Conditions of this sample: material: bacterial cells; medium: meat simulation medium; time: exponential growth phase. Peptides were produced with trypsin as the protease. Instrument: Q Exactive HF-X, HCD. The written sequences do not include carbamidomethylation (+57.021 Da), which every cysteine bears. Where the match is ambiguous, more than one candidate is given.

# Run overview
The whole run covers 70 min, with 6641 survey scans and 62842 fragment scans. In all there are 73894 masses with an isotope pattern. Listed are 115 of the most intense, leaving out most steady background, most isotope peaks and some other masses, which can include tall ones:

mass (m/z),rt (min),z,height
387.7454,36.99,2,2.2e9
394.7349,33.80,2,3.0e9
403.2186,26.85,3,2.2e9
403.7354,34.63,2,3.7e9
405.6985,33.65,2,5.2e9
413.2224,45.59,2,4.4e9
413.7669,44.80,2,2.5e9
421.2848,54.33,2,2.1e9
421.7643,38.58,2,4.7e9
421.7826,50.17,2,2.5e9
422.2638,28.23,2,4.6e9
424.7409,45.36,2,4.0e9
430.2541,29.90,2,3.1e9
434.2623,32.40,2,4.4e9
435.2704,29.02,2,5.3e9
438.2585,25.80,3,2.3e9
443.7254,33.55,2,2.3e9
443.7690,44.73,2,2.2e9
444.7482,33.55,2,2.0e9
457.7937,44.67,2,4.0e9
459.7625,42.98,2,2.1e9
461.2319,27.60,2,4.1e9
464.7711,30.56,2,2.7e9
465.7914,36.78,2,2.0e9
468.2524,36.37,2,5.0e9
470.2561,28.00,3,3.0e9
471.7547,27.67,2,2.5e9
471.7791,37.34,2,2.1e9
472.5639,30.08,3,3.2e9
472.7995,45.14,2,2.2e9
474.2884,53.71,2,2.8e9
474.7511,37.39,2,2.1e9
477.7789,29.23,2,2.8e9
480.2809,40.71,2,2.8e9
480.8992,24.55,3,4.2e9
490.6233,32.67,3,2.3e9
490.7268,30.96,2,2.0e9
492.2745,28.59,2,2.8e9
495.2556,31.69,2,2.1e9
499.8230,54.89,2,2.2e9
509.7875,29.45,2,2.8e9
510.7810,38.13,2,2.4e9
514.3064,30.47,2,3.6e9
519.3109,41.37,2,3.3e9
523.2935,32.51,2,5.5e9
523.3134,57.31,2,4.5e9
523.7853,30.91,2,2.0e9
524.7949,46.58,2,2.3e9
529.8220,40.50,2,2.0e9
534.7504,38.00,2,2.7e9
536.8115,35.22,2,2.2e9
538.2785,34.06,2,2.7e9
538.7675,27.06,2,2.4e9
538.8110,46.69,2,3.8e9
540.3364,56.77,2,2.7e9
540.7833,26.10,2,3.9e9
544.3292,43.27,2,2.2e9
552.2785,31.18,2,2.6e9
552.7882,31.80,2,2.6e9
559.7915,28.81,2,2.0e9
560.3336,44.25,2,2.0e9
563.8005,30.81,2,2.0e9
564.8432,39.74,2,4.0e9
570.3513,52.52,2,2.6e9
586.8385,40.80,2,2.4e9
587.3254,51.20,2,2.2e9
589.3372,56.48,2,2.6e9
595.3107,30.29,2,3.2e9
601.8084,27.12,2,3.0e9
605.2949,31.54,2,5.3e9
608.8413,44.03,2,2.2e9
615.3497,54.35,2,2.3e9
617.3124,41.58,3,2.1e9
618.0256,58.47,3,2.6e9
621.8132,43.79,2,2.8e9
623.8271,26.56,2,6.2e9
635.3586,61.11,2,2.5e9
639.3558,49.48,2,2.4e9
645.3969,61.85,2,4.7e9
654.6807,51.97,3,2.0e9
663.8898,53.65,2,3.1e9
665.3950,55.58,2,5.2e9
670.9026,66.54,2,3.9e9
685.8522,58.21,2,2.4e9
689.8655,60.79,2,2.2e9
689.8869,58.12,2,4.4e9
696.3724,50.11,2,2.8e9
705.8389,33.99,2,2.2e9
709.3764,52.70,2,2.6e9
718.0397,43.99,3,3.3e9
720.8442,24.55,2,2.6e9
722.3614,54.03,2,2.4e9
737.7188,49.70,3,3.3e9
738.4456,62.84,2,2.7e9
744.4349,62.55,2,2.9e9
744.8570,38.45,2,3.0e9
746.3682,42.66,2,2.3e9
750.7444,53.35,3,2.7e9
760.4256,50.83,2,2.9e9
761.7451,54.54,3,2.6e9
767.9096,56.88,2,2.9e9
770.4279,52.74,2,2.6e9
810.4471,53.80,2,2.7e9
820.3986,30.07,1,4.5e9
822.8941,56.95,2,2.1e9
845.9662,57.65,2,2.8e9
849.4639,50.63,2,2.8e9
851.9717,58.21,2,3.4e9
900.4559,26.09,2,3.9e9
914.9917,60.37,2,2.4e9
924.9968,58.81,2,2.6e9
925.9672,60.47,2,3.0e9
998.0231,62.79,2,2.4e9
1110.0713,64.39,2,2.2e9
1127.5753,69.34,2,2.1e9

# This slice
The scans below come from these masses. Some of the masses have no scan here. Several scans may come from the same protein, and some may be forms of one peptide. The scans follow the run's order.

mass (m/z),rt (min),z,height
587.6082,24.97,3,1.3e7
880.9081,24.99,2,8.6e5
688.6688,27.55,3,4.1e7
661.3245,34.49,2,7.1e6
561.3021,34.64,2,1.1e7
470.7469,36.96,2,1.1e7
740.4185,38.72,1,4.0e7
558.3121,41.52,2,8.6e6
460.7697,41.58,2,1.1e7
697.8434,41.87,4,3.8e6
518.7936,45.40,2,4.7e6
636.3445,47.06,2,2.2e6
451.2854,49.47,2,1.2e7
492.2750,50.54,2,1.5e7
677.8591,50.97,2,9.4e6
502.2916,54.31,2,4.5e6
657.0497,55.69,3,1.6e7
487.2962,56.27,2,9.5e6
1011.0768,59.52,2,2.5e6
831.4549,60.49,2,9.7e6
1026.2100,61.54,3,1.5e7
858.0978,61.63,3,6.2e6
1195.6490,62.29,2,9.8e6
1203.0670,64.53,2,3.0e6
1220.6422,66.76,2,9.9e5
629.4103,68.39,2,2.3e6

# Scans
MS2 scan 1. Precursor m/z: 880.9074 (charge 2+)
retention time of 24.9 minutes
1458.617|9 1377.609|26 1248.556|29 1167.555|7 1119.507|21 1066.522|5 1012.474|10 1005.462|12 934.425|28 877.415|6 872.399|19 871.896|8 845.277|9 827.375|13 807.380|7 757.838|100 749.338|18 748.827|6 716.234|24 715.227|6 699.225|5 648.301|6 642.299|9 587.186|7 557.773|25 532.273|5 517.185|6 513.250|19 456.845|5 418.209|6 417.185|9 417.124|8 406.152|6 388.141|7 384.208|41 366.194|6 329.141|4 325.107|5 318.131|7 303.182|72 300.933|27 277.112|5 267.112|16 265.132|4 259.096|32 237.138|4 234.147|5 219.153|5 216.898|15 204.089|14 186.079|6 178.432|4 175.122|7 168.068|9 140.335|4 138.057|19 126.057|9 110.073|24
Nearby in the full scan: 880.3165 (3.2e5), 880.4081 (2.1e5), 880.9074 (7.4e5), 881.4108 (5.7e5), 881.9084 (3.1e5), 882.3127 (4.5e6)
Fragment assignments: y1 = 175.122; y2 = 303.182; y3 = 418.209; y5 = 648.301; y6 = 749.338; y7 = 877.415; y8 = 934.425; y9 = 1005.462; y10 = 1119.507; y11 = 1248.556; y12 = 1377.609; y13++ = 757.838; y14++ = 807.380; b3 = 384.208; b4 = 513.250; b5 = 642.299; b7 = 827.375; b9 = 1012.474; b13 = 1458.617; y13-H2O++ = 748.827; b3-H2O = 366.194; a2 = 219.153; p-H2O++ = 871.896; p-NH3++ = 872.399; int(VH) = 237.138; int(EE) = 259.096; int(HE) = 267.112; imm. H = 110.073
Match: FVHEENAGQTTEDQR
Confidence: 0.99

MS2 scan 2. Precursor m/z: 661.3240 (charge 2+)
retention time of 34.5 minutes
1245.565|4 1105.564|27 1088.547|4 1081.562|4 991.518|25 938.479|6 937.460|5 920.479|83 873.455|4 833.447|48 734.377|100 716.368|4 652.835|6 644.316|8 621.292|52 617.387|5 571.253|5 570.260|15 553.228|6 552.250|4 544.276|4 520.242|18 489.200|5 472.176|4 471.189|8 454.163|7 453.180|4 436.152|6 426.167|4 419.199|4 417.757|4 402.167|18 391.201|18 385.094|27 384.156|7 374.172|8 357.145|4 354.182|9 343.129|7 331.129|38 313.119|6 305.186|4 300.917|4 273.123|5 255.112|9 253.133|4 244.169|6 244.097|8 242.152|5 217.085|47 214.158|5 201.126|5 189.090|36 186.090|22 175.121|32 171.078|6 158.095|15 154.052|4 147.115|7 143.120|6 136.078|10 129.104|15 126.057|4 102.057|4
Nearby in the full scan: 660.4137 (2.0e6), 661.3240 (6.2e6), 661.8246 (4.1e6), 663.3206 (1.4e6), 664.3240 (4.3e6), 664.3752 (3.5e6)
Fragment assignments: y1 = 175.121; y3 = 391.201; y4 = 520.242; y5 = 621.292; y6 = 734.377; y7 = 833.447; y8 = 920.479; y9 = 991.518; y10 = 1105.564; b2 = 217.085; b3 = 331.129; b4 = 402.167; b5 = 489.200; y1-NH3 = 158.095; y2-NH3 = 273.123; y3-NH3 = 374.172; y6-H2O = 716.368; y10-H2O++ = 544.276; b3-H2O = 313.119; b4-H2O = 384.156; b5-H2O = 471.189; b5-NH3 = 472.176; b6-H2O = 570.260; a2 = 189.090; int(NA) = 186.090; int(EN) = 244.097; imm. E = 102.057
Match: SENASVLTETDR
Confidence: 0.99

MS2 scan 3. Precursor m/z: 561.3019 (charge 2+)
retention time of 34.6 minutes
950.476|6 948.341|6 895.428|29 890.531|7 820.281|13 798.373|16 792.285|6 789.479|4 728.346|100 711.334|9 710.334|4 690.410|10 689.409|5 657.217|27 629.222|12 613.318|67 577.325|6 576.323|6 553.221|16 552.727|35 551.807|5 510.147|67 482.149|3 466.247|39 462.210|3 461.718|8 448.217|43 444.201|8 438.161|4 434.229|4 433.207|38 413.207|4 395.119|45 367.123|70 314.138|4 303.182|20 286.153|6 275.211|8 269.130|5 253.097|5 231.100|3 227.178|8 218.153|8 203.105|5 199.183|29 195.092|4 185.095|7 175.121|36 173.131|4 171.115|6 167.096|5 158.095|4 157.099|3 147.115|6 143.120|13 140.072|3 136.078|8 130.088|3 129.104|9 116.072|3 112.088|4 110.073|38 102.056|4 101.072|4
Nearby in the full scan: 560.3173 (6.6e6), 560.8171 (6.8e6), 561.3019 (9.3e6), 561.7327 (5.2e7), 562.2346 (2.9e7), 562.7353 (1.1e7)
Fragment assignments: y1 = 147.115; y2 = 218.153; y4 = 434.229; y6 = 711.334; y7 = 798.373; y8 = 895.428; y8++ = 448.217; b2 = 227.178; y1-H2O = 129.104; y1-NH3 = 130.088; a2 = 199.183; imm. E = 102.056; imm. Y = 136.078
Match: LLPSNYSEAK
Confidence: 0.99

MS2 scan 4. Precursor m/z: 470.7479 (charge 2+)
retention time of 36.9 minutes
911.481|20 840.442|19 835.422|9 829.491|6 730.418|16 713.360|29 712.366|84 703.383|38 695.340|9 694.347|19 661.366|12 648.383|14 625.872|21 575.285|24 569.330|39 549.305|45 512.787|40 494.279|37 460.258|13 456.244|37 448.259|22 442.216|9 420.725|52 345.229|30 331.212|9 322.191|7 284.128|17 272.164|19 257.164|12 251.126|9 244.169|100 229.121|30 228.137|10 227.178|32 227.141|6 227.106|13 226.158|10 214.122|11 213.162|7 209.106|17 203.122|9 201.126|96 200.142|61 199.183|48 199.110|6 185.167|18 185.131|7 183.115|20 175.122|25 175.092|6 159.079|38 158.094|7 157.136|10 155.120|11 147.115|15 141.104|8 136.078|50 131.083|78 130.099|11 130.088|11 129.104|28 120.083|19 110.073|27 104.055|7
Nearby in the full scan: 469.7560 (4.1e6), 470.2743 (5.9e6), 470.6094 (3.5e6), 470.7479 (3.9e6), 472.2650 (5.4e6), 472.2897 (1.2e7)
Fragment assignments: y1 = 175.122; y4 = 448.259; y5 = 549.305; y6 = 712.366; b2 = 229.121; y1-NH3 = 158.094; y6-H2O = 694.347; y6-NH3 = 695.340; a2 = 201.126; imm. Y = 136.078
Match: DLYTSVSR
Confidence: 0.75
Alternative assignments: other, 0.25

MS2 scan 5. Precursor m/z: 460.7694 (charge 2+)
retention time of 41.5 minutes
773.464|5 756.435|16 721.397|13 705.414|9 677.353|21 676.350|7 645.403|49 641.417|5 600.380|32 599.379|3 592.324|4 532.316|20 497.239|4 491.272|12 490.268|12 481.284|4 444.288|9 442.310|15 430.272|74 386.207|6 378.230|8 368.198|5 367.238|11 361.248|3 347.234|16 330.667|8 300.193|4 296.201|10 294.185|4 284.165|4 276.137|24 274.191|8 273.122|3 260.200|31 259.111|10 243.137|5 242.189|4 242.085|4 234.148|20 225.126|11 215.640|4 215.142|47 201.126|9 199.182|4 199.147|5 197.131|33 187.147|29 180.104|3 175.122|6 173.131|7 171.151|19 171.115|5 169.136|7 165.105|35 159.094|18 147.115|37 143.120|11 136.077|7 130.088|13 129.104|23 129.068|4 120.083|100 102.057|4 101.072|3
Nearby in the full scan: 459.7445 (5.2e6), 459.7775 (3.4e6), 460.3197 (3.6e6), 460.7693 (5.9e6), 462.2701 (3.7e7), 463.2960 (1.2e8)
Fragment assignments: y1 = 147.115; y2 = 260.200; y3 = 361.248; y5 = 532.316; y6 = 645.403; y7 = 773.464; b2 = 276.137; y1-H2O = 129.104; y1-NH3 = 130.088; y2-H2O = 242.189; y7-NH3 = 756.435; y7-H2O++ = 378.230; b2-NH3 = 259.111; int(GNT) = 273.122; int(LGNT) = 386.207; imm. Q = 101.072; imm. F = 120.083
Match: FQLGNTIK
Confidence: 0.99

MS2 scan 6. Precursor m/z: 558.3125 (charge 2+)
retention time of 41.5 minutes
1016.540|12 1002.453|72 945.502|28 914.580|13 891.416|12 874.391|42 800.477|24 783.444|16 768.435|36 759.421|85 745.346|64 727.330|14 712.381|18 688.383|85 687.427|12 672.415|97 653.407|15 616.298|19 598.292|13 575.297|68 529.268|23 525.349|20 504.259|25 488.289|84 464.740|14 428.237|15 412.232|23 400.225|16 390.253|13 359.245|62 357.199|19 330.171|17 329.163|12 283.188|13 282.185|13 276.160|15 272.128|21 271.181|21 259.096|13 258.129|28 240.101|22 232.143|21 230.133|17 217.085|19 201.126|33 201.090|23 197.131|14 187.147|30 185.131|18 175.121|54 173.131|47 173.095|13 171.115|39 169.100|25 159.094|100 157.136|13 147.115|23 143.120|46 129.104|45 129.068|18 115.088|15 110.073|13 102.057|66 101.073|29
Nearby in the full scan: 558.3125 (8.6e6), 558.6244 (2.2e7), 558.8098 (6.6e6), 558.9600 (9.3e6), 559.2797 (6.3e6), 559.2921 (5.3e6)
Fragment assignments: y1 = 175.121; y4 = 504.259; y5 = 575.297; y6 = 688.383; y7 = 759.421; y8 = 945.502; y9 = 1016.540; b2 = 171.115; b3 = 357.199; b4 = 428.237; y8-NH3++ = 464.740; a2 = 143.120; int(AWA) = 329.163; imm. Q = 101.073; imm. W = 159.094
Match: VAWALANQSR
Confidence: 0.90
Another precursor seems to contribute: KAAEESEEQIAEALR/3 at m/z 558.62, with b3 = 271.181; y3 = 359.245; b4 = 400.225; y4 = 488.289; b5 = 529.268; b6 = 616.298; y6 = 672.415; b7 = 745.346; y7 = 800.477; b8 = 874.391; b9 = 1002.453

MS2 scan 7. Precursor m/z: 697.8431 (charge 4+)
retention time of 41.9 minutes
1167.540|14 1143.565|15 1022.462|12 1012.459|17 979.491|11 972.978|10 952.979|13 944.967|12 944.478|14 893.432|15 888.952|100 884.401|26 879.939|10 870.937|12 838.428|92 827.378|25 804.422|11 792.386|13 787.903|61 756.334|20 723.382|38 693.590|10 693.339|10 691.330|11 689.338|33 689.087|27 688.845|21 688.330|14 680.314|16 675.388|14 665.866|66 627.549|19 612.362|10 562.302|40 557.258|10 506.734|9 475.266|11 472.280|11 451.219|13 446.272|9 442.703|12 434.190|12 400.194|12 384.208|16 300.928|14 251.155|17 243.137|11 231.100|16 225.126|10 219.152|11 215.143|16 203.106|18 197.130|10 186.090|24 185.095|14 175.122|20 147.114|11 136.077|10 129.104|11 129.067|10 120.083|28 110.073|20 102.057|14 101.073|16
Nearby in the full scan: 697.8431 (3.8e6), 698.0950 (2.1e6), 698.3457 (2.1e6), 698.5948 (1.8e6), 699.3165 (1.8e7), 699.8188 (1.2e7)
Relative to scan 1, this peptide measures about 1027.54 Da heavier. Recurring here: that scan's b3, b7, b9 and y1.
Fragment assignments: y1 = 175.122; y4 = 475.266; y5 = 562.302; y6 = 675.388; y7 = 804.422; y11++ = 665.866; y12++ = 723.382; y13++ = 787.903; y14++ = 838.428; y15++ = 888.952; y16++ = 952.979; b3 = 384.208; b6 = 756.334; b7 = 827.378; b8 = 884.401; b8++ = 442.703; b9 = 1012.459; b9++ = 506.734; b10++ = 557.258; y15-H2O++ = 879.939; y17-NH3++ = 972.978; b8-NH3++ = 434.190; a2 = 219.152; p-H2O++++ = 693.339; p-NH3++++ = 693.590; int(AG) = 129.067; int(TT-H2O) = 185.095; int(NA) = 186.090; int(TT) = 203.106; int(IE-CO) = 215.143; int(IE-H2O) = 225.126; int(TE) = 231.100; int(IE) = 243.137; imm. Q = 101.073; imm. E = 102.057; imm. H = 110.073; imm. F = 120.083
Match: FVHEENAGQTTEDQRIEEISNSVR
Confidence: 0.99

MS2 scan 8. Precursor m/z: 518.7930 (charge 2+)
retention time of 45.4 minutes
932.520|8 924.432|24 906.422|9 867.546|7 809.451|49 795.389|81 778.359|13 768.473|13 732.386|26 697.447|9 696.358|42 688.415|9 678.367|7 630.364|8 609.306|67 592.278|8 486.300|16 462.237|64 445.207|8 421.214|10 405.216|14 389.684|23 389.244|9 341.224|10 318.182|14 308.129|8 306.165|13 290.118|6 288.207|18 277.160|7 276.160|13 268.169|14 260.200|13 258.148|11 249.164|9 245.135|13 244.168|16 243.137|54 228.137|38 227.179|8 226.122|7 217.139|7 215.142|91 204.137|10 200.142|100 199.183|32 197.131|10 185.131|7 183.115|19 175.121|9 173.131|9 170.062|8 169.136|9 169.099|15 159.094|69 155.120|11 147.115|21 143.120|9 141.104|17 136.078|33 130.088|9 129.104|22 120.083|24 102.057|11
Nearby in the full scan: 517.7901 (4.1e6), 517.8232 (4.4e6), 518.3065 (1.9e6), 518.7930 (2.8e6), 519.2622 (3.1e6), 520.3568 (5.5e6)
Fragment assignments: y1 = 147.115; y2 = 276.160; y3 = 389.244; y6 = 696.358; y7 = 809.451; b2 = 228.137; b3 = 341.224; y1-H2O = 129.104; y1-NH3 = 130.088; y2-H2O = 258.148; a2 = 200.142; int(GSY-H2O) = 290.118; int(GSY) = 308.129; int(IGSY) = 421.214; imm. E = 102.057; imm. Y = 136.078
Match: NLIGSYIEK
Confidence: 0.99
Another precursor seems to contribute: IEWFGSNGK/2 at m/z 519.26, with y2 = 204.137; b2 = 243.137; y3 = 318.182; y4 = 405.216; y5 = 462.237; y6 = 609.306; y7 = 795.389; y8 = 924.432

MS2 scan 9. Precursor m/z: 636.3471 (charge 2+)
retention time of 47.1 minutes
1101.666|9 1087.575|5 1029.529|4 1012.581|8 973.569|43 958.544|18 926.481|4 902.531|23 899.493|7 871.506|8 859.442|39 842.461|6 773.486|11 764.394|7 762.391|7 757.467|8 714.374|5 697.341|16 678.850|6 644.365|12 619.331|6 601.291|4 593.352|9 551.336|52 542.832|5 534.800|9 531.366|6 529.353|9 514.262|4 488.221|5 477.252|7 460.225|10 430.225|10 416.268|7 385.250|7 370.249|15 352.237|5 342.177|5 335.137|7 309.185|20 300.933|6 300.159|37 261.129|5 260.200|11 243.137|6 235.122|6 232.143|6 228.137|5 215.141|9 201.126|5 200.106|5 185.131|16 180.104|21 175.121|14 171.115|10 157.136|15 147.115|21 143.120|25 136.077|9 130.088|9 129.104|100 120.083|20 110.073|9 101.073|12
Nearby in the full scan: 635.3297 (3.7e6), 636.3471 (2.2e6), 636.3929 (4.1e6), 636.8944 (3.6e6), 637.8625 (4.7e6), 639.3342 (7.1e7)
Fragment assignments: y1 = 147.115; y6 = 762.391; y7 = 859.442; y7++ = 430.225; b2 = 185.131; b3 = 300.159; y1-H2O = 129.104; y1-NH3 = 130.088; a2 = 157.136; int(PFNE) = 488.221; imm. Q = 101.073; imm. F = 120.083
Match: LADLPPFNEQK
Confidence: 0.80
Alternative assignments: other, 0.20
Another precursor seems to contribute: GIKAEEISALIK/2 at m/z 636.39, with b2 = 171.115; y2 = 260.200; b4 = 370.249; y7 = 773.486; b9 = 899.493; y8 = 902.531; y9 = 973.569; b10 = 1012.581; y10 = 1101.666

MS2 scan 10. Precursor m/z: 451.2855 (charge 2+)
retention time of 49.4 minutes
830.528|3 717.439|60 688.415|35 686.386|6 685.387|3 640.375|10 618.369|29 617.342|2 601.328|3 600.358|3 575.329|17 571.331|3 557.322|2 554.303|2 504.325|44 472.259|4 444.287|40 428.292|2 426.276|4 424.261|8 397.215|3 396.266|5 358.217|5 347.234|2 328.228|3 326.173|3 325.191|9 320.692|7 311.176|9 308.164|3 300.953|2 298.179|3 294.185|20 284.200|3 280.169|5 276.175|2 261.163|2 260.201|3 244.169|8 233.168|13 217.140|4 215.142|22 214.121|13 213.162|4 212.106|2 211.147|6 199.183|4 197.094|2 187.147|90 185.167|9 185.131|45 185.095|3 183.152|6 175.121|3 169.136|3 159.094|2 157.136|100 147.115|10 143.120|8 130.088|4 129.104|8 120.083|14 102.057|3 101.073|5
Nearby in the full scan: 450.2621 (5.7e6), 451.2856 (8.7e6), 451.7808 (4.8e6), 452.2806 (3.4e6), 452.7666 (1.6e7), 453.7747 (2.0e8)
Fragment assignments: y1 = 147.115; y2 = 294.185; y4 = 504.325; y5 = 618.369; y6 = 717.439; y7 = 830.528; b2 = 185.131; b3 = 284.200; y1-H2O = 129.104; y1-NH3 = 130.088; y2-H2O = 276.175; a2 = 157.136; int(PI-CO) = 183.152; int(LV-CO) = 185.167; int(PI) = 211.147; int(NP) = 212.106; int(LV) = 213.162; int(VN) = 214.121; int(IF-CO) = 233.168; int(IF) = 261.163; int(VNP) = 311.176; int(NPI) = 325.191; int(PIF) = 358.217; int(LVNP) = 424.261; int(NPIF) = 472.259; imm. F = 120.083
Match: ALVNPIFK
Confidence: 0.99

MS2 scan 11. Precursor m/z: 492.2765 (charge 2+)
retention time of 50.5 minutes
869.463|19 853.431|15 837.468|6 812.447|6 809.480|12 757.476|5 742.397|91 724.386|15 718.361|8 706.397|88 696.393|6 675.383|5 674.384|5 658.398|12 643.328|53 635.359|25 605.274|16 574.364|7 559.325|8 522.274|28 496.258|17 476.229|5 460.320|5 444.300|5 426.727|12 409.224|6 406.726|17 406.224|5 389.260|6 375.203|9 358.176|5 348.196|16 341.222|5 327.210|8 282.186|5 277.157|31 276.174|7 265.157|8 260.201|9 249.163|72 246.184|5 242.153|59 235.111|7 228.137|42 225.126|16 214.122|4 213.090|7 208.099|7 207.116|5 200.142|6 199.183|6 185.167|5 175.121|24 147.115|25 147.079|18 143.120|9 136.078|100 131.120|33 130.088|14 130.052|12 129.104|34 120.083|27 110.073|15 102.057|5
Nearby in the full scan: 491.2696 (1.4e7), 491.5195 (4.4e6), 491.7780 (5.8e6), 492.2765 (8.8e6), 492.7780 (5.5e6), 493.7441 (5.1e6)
Fragment assignments: y1 = 175.121; y3 = 409.224; y4 = 496.258; y5 = 643.328; y6 = 742.397; b2 = 242.153; b3 = 341.222; y6-H2O = 724.386; y7-NH3 = 853.431; y7-H2O++ = 426.727; b2-NH3 = 225.126; imm. F = 120.083
Match: LQVFSFSR
Confidence: 0.99
Another precursor seems to contribute: GGLVVDVGIR/2 at m/z 492.80, with b3 = 228.137; y4 = 444.300; y5 = 559.325; y6 = 658.398

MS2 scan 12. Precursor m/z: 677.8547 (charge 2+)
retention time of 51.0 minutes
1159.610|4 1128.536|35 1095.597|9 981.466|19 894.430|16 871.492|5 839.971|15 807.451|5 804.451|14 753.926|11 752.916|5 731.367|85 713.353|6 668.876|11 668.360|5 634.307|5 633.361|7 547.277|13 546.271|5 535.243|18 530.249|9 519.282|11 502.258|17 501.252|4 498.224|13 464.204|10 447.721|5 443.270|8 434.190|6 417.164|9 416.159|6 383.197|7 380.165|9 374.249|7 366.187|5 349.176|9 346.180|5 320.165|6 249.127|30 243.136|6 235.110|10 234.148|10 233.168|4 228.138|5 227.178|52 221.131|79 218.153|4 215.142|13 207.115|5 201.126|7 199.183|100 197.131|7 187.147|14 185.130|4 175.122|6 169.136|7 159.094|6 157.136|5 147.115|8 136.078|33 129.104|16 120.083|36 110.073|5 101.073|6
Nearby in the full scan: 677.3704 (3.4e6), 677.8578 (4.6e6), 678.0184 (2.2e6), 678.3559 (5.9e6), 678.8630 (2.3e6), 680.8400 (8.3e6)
Fragment assignments: y1 = 147.115; y2 = 234.148; y3 = 349.176; y4 = 464.204; y5 = 535.243; y6 = 634.307; y7 = 731.367; y7++ = 366.187; y8 = 894.430; y8++ = 447.721; y9 = 981.466; y10 = 1128.536; b2 = 227.178; b3 = 374.249; y1-H2O = 129.104; y7-H2O = 713.353; b4-H2O = 443.270; a2 = 199.183; int(PV-CO) = 169.136; int(PV) = 197.131; int(FS-CO) = 207.115; int(FS) = 235.110; int(PVAD) = 383.197; int(PVADD) = 498.224; imm. F = 120.083; imm. Y = 136.078
Match: LIFSYPVADDSK
Confidence: 0.99

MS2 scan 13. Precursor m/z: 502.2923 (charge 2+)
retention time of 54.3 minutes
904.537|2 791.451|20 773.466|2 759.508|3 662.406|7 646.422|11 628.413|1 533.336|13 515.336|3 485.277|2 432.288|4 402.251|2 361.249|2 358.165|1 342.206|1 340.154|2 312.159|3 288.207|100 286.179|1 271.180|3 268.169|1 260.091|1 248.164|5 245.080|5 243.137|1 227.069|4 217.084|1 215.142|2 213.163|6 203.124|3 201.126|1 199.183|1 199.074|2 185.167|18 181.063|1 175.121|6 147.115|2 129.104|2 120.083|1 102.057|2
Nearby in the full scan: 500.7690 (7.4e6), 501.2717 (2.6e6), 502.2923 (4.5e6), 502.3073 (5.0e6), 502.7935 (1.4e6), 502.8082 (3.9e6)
Fragment assignments: y1 = 147.115; y2 = 248.164; y3 = 361.249; y4 = 432.288; y5 = 533.336; y6 = 646.422; y7 = 759.508; b2 = 245.080; b3 = 358.165; y1-H2O = 129.104; y6-H2O = 628.413; b2-H2O = 227.069; b3-H2O = 340.154; a1 = 102.057; a2 = 217.084; int(LTA-H2O) = 268.169; int(LTA) = 286.179; int(DIL) = 342.206
Match: EDILTALTK
Confidence: 0.99

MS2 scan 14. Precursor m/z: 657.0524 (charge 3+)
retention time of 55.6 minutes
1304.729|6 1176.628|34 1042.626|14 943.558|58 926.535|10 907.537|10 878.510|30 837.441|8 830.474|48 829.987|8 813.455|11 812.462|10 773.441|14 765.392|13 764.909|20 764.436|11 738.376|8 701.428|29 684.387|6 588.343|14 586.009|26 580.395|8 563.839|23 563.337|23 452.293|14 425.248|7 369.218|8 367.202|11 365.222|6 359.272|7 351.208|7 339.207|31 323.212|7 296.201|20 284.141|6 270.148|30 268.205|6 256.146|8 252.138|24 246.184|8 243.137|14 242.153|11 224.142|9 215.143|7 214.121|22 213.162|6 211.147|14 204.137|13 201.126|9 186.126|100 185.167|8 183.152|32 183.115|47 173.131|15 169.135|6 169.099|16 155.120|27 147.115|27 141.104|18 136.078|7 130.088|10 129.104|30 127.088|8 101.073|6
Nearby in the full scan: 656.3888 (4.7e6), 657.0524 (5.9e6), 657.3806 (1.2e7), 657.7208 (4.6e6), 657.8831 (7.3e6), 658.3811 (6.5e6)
Fragment assignments: y1 = 147.115; y2 = 204.137; y3 = 367.202; y6 = 738.376; y7 = 837.441; y10 = 1176.628; y11 = 1304.729; y13++ = 773.441; y14++ = 829.987; y15++ = 878.510; y15+++ = 586.009; b2 = 214.121; y1-H2O = 129.104; y1-NH3 = 130.088; y13-H2O++ = 764.436; a2 = 186.126; int(PIQ) = 339.207; int(PIQL) = 452.293; imm. Q = 101.073; imm. Y = 136.078
Match: NVPIQLKPEIVEELYGK
Confidence: 0.90

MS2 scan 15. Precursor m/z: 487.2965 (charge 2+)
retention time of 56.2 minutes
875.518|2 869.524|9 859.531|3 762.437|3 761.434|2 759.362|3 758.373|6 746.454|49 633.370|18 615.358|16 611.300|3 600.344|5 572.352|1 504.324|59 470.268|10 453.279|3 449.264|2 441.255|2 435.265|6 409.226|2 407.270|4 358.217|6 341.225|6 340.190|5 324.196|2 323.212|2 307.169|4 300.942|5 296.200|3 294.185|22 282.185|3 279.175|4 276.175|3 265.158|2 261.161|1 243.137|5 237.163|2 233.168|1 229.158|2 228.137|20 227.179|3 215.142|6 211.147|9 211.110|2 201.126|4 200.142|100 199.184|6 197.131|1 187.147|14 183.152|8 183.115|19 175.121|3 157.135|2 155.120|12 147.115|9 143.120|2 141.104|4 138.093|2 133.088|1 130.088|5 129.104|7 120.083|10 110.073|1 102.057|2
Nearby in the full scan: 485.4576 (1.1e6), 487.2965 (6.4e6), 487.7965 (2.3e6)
Fragment assignments: y1 = 147.115; y2 = 294.185; y3 = 407.270; y4 = 504.324; y5 = 633.370; y6 = 746.454; b2 = 228.137; b3 = 341.225; b4 = 470.268; y1-H2O = 129.104; y1-NH3 = 130.088; y2-H2O = 276.175; y5-H2O = 615.358; b2-NH3 = 211.110; b3-H2O = 323.212; b3-NH3 = 324.196; a2 = 200.142; int(PL-CO) = 183.152; int(LL-CO) = 199.184; int(PL) = 211.147; int(LE-CO) = 215.142; int(LL) = 227.179; int(LF-CO) = 233.168; int(LE) = 243.137; int(LF) = 261.161; int(LEP) = 340.190; int(PLF) = 358.217; int(LLEP) = 453.279; imm. E = 102.057; imm. F = 120.083
Match: NLLEPLFK
Confidence: 0.99

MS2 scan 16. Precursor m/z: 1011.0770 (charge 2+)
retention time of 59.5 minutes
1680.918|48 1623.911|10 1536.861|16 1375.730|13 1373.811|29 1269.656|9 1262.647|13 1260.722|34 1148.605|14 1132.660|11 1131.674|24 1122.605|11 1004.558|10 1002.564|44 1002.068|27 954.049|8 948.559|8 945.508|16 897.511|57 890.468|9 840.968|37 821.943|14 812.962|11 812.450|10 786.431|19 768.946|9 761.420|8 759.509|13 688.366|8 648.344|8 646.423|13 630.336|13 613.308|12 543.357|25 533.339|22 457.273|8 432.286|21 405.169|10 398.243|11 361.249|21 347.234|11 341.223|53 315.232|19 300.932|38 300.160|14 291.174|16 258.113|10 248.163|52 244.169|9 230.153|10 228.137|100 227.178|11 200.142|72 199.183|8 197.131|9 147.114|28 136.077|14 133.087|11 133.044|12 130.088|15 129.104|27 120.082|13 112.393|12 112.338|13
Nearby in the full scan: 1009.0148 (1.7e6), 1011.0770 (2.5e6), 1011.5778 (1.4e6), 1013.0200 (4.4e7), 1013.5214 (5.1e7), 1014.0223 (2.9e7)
Relative to scan 8, this peptide measures about 984.57 Da heavier. Recurring here: that scan's b2, b3 and y1. Shifted by that mass: scan 8's y2 to 1260.722 (y11 here), y3 to 1373.811 (y12 here), y6 to 1680.918 (y15 here).
Fragment assignments: y1 = 147.114; y2 = 248.163; y3 = 361.249; y4 = 432.286; y5 = 533.339; y6 = 646.423; y7 = 759.509; y10 = 1131.674; y11 = 1260.722; y12 = 1373.811; y13 = 1536.861; y13++ = 768.946; y14 = 1623.911; y14++ = 812.450; y15 = 1680.918; y15++ = 840.968; y16++ = 897.511; y17++ = 954.049; b2 = 228.137; b3 = 341.223; b4 = 398.243; b6 = 648.344; b7 = 761.420; b8 = 890.468; b11 = 1262.647; b12 = 1375.730; b12++ = 688.366; y1-H2O = 129.104; y1-NH3 = 130.088; y2-H2O = 230.153; b6-H2O = 630.336; b14-H2O++ = 786.431; b15-H2O++ = 821.943; a2 = 200.142; p-H2O++ = 1002.068; p-NH3++ = 1002.564; int(LI-CO) = 199.183; int(LI) = 227.178; imm. Y = 136.077
Match: NLIGSYIEKEDILTALTK
Confidence: 0.99

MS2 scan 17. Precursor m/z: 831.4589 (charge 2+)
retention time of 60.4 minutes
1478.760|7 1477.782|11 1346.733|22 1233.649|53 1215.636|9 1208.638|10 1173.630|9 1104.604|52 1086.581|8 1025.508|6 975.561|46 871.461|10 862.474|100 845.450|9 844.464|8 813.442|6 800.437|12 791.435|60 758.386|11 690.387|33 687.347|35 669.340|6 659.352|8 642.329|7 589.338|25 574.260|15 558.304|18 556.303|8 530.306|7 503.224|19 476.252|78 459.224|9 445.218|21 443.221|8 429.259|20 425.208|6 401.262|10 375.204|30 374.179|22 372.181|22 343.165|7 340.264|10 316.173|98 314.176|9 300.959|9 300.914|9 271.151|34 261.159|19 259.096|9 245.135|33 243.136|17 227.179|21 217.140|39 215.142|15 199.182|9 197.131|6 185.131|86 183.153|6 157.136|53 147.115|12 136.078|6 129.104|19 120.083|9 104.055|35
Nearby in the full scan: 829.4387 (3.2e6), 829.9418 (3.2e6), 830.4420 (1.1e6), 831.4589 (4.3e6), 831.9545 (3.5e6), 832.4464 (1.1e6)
Fragment assignments: y1 = 147.115; y2 = 261.159; y3 = 375.204; y4 = 476.252; y5 = 589.338; y6 = 690.387; y7 = 791.435; y8 = 862.474; y9 = 975.561; y10 = 1104.604; y11 = 1233.649; y12 = 1346.733; y13 = 1477.782; b2 = 185.131; b3 = 316.173; b4 = 429.259; b5 = 558.304; b6 = 687.347; b7 = 800.437; y1-H2O = 129.104; y4-NH3 = 459.224; y8-H2O = 844.464; y8-NH3 = 845.450; y11-H2O = 1215.636; b6-H2O = 669.340; a2 = 157.136; a4 = 401.262; a5 = 530.306; a6 = 659.352; int(TI-H2O) = 197.131; int(TI) = 215.142; int(IM-CO) = 217.140; int(LE) = 243.136; int(IM) = 245.135; int(EE) = 259.096; int(EIA) = 314.176; int(LEE) = 372.181; int(MLE) = 374.179; int(EEIA) = 443.221; int(MLEE) = 503.224; imm. M = 104.055
Match: AIMLEEIATTITNNK
Confidence: 0.90

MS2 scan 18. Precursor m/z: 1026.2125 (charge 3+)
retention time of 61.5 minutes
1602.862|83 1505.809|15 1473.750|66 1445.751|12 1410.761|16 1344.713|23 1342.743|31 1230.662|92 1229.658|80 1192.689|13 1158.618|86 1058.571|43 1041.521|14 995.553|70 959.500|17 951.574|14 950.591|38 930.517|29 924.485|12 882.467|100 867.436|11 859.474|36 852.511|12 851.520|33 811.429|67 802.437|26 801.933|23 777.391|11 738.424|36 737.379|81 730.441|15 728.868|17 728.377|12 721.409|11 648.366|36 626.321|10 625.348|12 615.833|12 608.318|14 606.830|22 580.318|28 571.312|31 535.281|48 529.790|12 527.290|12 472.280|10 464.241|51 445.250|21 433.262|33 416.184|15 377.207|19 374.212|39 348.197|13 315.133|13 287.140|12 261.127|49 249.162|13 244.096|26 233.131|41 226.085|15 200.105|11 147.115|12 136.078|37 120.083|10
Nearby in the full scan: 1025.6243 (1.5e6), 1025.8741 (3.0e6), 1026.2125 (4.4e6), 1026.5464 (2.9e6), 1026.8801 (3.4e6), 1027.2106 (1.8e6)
Fragment assignments: y1 = 147.115; y3 = 377.207; y4 = 464.241; y5 = 535.281; y6 = 648.366; y7 = 811.429; y8 = 882.467; y9 = 995.553; y10 = 1158.618; y11 = 1229.658; y12 = 1342.743; y13 = 1505.809; y14 = 1602.862; y14++ = 801.933; b3 = 433.262; b6 = 730.441; b7 = 859.474; b8 = 930.517; b9 = 1058.571; b9++ = 529.790; b10++ = 580.318; b11 = 1230.662; b11++ = 615.833; b12 = 1344.713; b13 = 1473.750; b13++ = 737.379; b15++ = 867.436; b17++ = 959.500; b10-H2O++ = 571.312; b11-H2O++ = 606.830; b13-H2O++ = 728.377; b13-NH3++ = 728.868; b14-NH3++ = 777.391; a2 = 249.162; a13 = 1445.751; int(AQ) = 200.105; int(NE-H2O) = 226.085; int(PY-CO) = 233.131; int(NE) = 244.096; int(PY) = 261.127; int(TAN) = 287.140; int(ANE) = 315.133; int(YLA) = 348.197; int(PYL) = 374.212; int(TANE) = 416.184; int(PYLA) = 445.250; int(PYLAY) = 608.318; int(PSIEAQ) = 626.321; imm. Y = 136.078; y14++ isotope = 802.437
Match: YLRPSIEAQTANEPYLAYLAYLASTEK isolated at M+1
Confidence: 0.99

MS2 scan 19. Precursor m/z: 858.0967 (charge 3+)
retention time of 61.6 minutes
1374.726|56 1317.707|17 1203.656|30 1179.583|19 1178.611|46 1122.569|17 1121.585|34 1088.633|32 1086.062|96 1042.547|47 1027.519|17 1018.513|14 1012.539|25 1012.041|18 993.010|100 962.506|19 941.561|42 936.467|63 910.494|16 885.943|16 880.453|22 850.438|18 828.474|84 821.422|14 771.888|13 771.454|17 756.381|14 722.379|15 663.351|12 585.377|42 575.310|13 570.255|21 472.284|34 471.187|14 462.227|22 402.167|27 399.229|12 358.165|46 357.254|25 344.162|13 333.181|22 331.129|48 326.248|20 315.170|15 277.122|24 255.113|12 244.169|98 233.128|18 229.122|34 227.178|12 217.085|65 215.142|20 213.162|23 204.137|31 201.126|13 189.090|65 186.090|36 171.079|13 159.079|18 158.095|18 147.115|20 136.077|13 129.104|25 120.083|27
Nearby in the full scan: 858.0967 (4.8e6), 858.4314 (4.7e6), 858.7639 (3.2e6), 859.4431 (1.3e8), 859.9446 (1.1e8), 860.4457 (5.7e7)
Compared with scan 2, the neutral mass is about 1250.63 Da heavier. Shared peaks include scan 2's b2, b3 and b4.
Fragment assignments: y1 = 147.115; y2 = 204.137; y3 = 333.181; y4 = 462.227; y5 = 575.310; y6 = 722.379; y8 = 880.453; y9 = 1027.519; y14++ = 821.422; y15++ = 885.943; y16++ = 936.467; y17++ = 993.010; y18++ = 1042.547; y19++ = 1086.062; y20++ = 1121.585; y21++ = 1178.611; b2 = 217.085; b3 = 331.129; b4 = 402.167; y1-H2O = 129.104; y3-H2O = 315.170; b5-H2O = 471.187; b6-H2O = 570.255; a2 = 189.090; int(NA-CO) = 158.095; int(AS) = 159.079; int(NA) = 186.090; int(VL) = 213.162; int(LT) = 215.142; imm. F = 120.083
Match: SENASVLTETDRELFSAFLEEGK
Confidence: 0.99

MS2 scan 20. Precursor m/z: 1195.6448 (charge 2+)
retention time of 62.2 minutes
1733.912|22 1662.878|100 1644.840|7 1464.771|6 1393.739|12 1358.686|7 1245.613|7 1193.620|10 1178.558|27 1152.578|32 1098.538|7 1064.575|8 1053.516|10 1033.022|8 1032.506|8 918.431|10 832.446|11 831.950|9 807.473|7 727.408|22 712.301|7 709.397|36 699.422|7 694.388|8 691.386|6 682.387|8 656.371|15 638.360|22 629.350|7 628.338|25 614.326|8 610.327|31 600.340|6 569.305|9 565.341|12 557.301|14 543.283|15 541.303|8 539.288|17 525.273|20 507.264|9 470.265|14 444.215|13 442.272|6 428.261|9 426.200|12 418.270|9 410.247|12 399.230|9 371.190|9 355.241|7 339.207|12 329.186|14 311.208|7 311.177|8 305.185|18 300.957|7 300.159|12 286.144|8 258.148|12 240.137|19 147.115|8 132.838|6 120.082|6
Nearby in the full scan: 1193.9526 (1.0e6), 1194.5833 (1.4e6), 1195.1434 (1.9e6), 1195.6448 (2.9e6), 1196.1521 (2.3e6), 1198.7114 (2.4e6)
Fragment assignments: y1 = 147.115; y3 = 305.185; y4 = 418.270; y5 = 565.341; y6 = 694.388; y7 = 807.473; y9 = 1064.575; y10 = 1193.620; y12 = 1393.739; y13 = 1464.771; y15 = 1662.878; y15++ = 831.950; y16 = 1733.912; b3 = 258.148; b6 = 543.283; b7 = 656.371; b8 = 727.408; b3-H2O = 240.137; b4-H2O = 339.207; b5-H2O = 410.247; b6-H2O = 525.273; b7-H2O = 638.360; b8-H2O = 709.397; int(VAD) = 286.144; int(ADL) = 300.159; int(GTVA) = 329.186; int(VADL) = 399.230; int(PTASI) = 470.265; imm. F = 120.082; y15++ isotope = 832.446
Match: VGTVADLAPTASIEEQLEFIGTK isolated at M+1
Confidence: 0.99

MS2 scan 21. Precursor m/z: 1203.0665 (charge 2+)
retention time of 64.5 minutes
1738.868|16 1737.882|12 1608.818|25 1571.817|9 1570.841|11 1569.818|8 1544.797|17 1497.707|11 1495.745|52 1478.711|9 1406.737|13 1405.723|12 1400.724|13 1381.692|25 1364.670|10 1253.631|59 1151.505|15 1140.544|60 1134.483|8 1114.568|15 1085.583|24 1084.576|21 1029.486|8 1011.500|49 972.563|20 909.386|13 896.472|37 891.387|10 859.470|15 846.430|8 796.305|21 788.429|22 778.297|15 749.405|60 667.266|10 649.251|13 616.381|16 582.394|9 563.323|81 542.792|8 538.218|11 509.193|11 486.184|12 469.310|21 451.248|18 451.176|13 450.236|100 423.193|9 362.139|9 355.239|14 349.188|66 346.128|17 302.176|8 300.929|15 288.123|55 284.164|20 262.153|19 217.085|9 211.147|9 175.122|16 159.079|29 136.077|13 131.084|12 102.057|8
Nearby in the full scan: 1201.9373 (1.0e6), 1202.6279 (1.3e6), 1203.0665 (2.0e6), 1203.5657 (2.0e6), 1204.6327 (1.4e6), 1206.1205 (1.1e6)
Fragment assignments: y1 = 175.122; y2 = 262.153; y3 = 349.188; y4 = 450.236; y5 = 563.323; y6 = 749.405; y7 = 896.472; y8 = 1011.500; y9 = 1140.544; y10 = 1253.631; y11 = 1381.692; y12 = 1495.745; y13 = 1608.818; y14 = 1737.882; b2 = 159.079; b3 = 288.123; b5 = 538.218; b6 = 667.266; b7 = 796.305; b8 = 909.386; b10 = 1151.505; y11-NH3 = 1364.670; y12-NH3 = 1478.711; b6-H2O = 649.251; b7-H2O = 778.297; b8-H2O = 891.387; b10-NH3 = 1134.483; a2 = 131.084; int(SE) = 217.085; int(LTS-H2O) = 284.164; int(LTS) = 302.176; int(SEE) = 346.128; int(EYSE) = 509.193; imm. E = 102.057; imm. Y = 136.077
Match: SAEYSEELNQLEDFWLTSSR isolated at M+1
Confidence: 0.99

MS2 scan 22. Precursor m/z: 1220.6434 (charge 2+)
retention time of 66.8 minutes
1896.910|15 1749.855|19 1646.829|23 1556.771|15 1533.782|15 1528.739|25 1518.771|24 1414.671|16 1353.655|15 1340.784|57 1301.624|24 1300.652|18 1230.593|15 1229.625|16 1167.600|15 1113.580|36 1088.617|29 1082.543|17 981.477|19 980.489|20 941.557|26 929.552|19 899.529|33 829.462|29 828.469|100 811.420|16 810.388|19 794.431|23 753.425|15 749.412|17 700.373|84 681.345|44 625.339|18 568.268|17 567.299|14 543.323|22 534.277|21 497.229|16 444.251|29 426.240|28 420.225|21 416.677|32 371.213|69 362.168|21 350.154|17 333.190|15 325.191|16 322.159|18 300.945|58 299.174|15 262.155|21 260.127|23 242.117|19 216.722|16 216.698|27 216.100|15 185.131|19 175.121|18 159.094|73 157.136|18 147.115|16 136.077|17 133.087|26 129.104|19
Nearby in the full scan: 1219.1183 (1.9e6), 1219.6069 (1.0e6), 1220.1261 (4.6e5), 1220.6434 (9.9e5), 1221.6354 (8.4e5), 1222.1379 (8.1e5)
Fragment assignments: y4 = 362.168; y7 = 700.373; y8 = 828.469; y9 = 941.557; y10 = 1088.617; y14 = 1518.771; y15 = 1646.829; b2 = 185.131; b3 = 371.213; b4 = 534.277; b5 = 681.345; b6 = 794.431; y8-NH3 = 811.420; a2 = 157.136; int(PQLTNA) = 625.339; imm. Y = 136.077; imm. W = 159.094
Match: LAWYFLQDSDLFIKPQLTNAG
Confidence: 0.99

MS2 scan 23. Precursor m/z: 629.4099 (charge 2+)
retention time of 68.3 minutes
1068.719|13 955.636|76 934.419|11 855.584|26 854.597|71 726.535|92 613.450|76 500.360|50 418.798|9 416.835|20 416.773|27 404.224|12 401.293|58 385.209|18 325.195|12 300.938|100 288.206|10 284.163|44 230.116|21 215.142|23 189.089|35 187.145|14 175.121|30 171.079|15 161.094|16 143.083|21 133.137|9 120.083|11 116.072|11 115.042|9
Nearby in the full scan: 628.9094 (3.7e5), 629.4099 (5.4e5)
Fragment assignments: y1 = 175.121; y2 = 288.206; y3 = 401.293; y4 = 500.360; y5 = 613.450; y6 = 726.535; y7 = 854.597; y8 = 955.636; y9 = 1068.719; b2 = 189.089; b2-H2O = 171.079; b3-H2O = 284.163; b4-H2O = 385.209; a2 = 161.094; int(TL-CO) = 187.145; int(TL) = 215.142; int(TQ) = 230.116
Match: STLTQLLVLLR isolated at M+1
Confidence: 0.99

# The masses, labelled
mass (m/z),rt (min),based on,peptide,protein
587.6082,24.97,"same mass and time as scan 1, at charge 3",FVHEENAGQTTEDQR,addB
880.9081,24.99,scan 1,FVHEENAGQTTEDQR,addB
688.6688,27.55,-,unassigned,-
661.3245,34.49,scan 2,SENASVLTETDR,addB
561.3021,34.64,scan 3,LLPSNYSEAK,addB
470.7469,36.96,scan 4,DLYTSVSR (uncertain),"addB, if the peptide is right"
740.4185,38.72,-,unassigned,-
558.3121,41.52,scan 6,VAWALANQSR,addB
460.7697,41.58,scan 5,FQLGNTIK,addB
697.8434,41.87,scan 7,FVHEENAGQTTEDQRIEEISNSVR,addB
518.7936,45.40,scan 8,NLIGSYIEK,addB
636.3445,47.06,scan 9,LADLPPFNEQK (uncertain),"addB, if the peptide is right"
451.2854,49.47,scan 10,ALVNPIFK,addB
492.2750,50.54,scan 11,LQVFSFSR,addB
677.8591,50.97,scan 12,LIFSYPVADDSK,addB
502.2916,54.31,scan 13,EDILTALTK,addB
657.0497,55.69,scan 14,NVPIQLKPEIVEELYGK,addB
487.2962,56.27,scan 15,NLLEPLFK,addB
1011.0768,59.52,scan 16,NLIGSYIEKEDILTALTK,addB
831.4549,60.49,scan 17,AIMLEEIATTITNNK,addB
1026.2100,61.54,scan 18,YLRPSIEAQTANEPYLAYLAYLASTEK isolated at M+1,addB
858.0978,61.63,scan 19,SENASVLTETDRELFSAFLEEGK,addB
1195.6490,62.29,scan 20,VGTVADLAPTASIEEQLEFIGTK isolated at M+1,addB
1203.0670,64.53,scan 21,SAEYSEELNQLEDFWLTSSR isolated at M+1,addB
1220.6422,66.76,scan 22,LAWYFLQDSDLFIKPQLTNAG,addB
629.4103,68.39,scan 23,STLTQLLVLLR isolated at M+1,addB

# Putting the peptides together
- Scans 1, 2, 3, 5, 6, 7, 8, 10, 11, 12, 13, 14, 15, 16, 17, 18, 19, 20, 21, 22 and 23: 21 peptides of Helicase-exonuclease AddAB subunit AddB (addB, A0AAW9K0A0). These scans cover residues 16-30, 71-99, 181-198, 288-317, 371-378, 484-507, 512-519, 647-708, 732-754, 756-766, 808-824, 925-932 and 934-943 of its 1206 residues. Scans 4 and 9 may belong here too.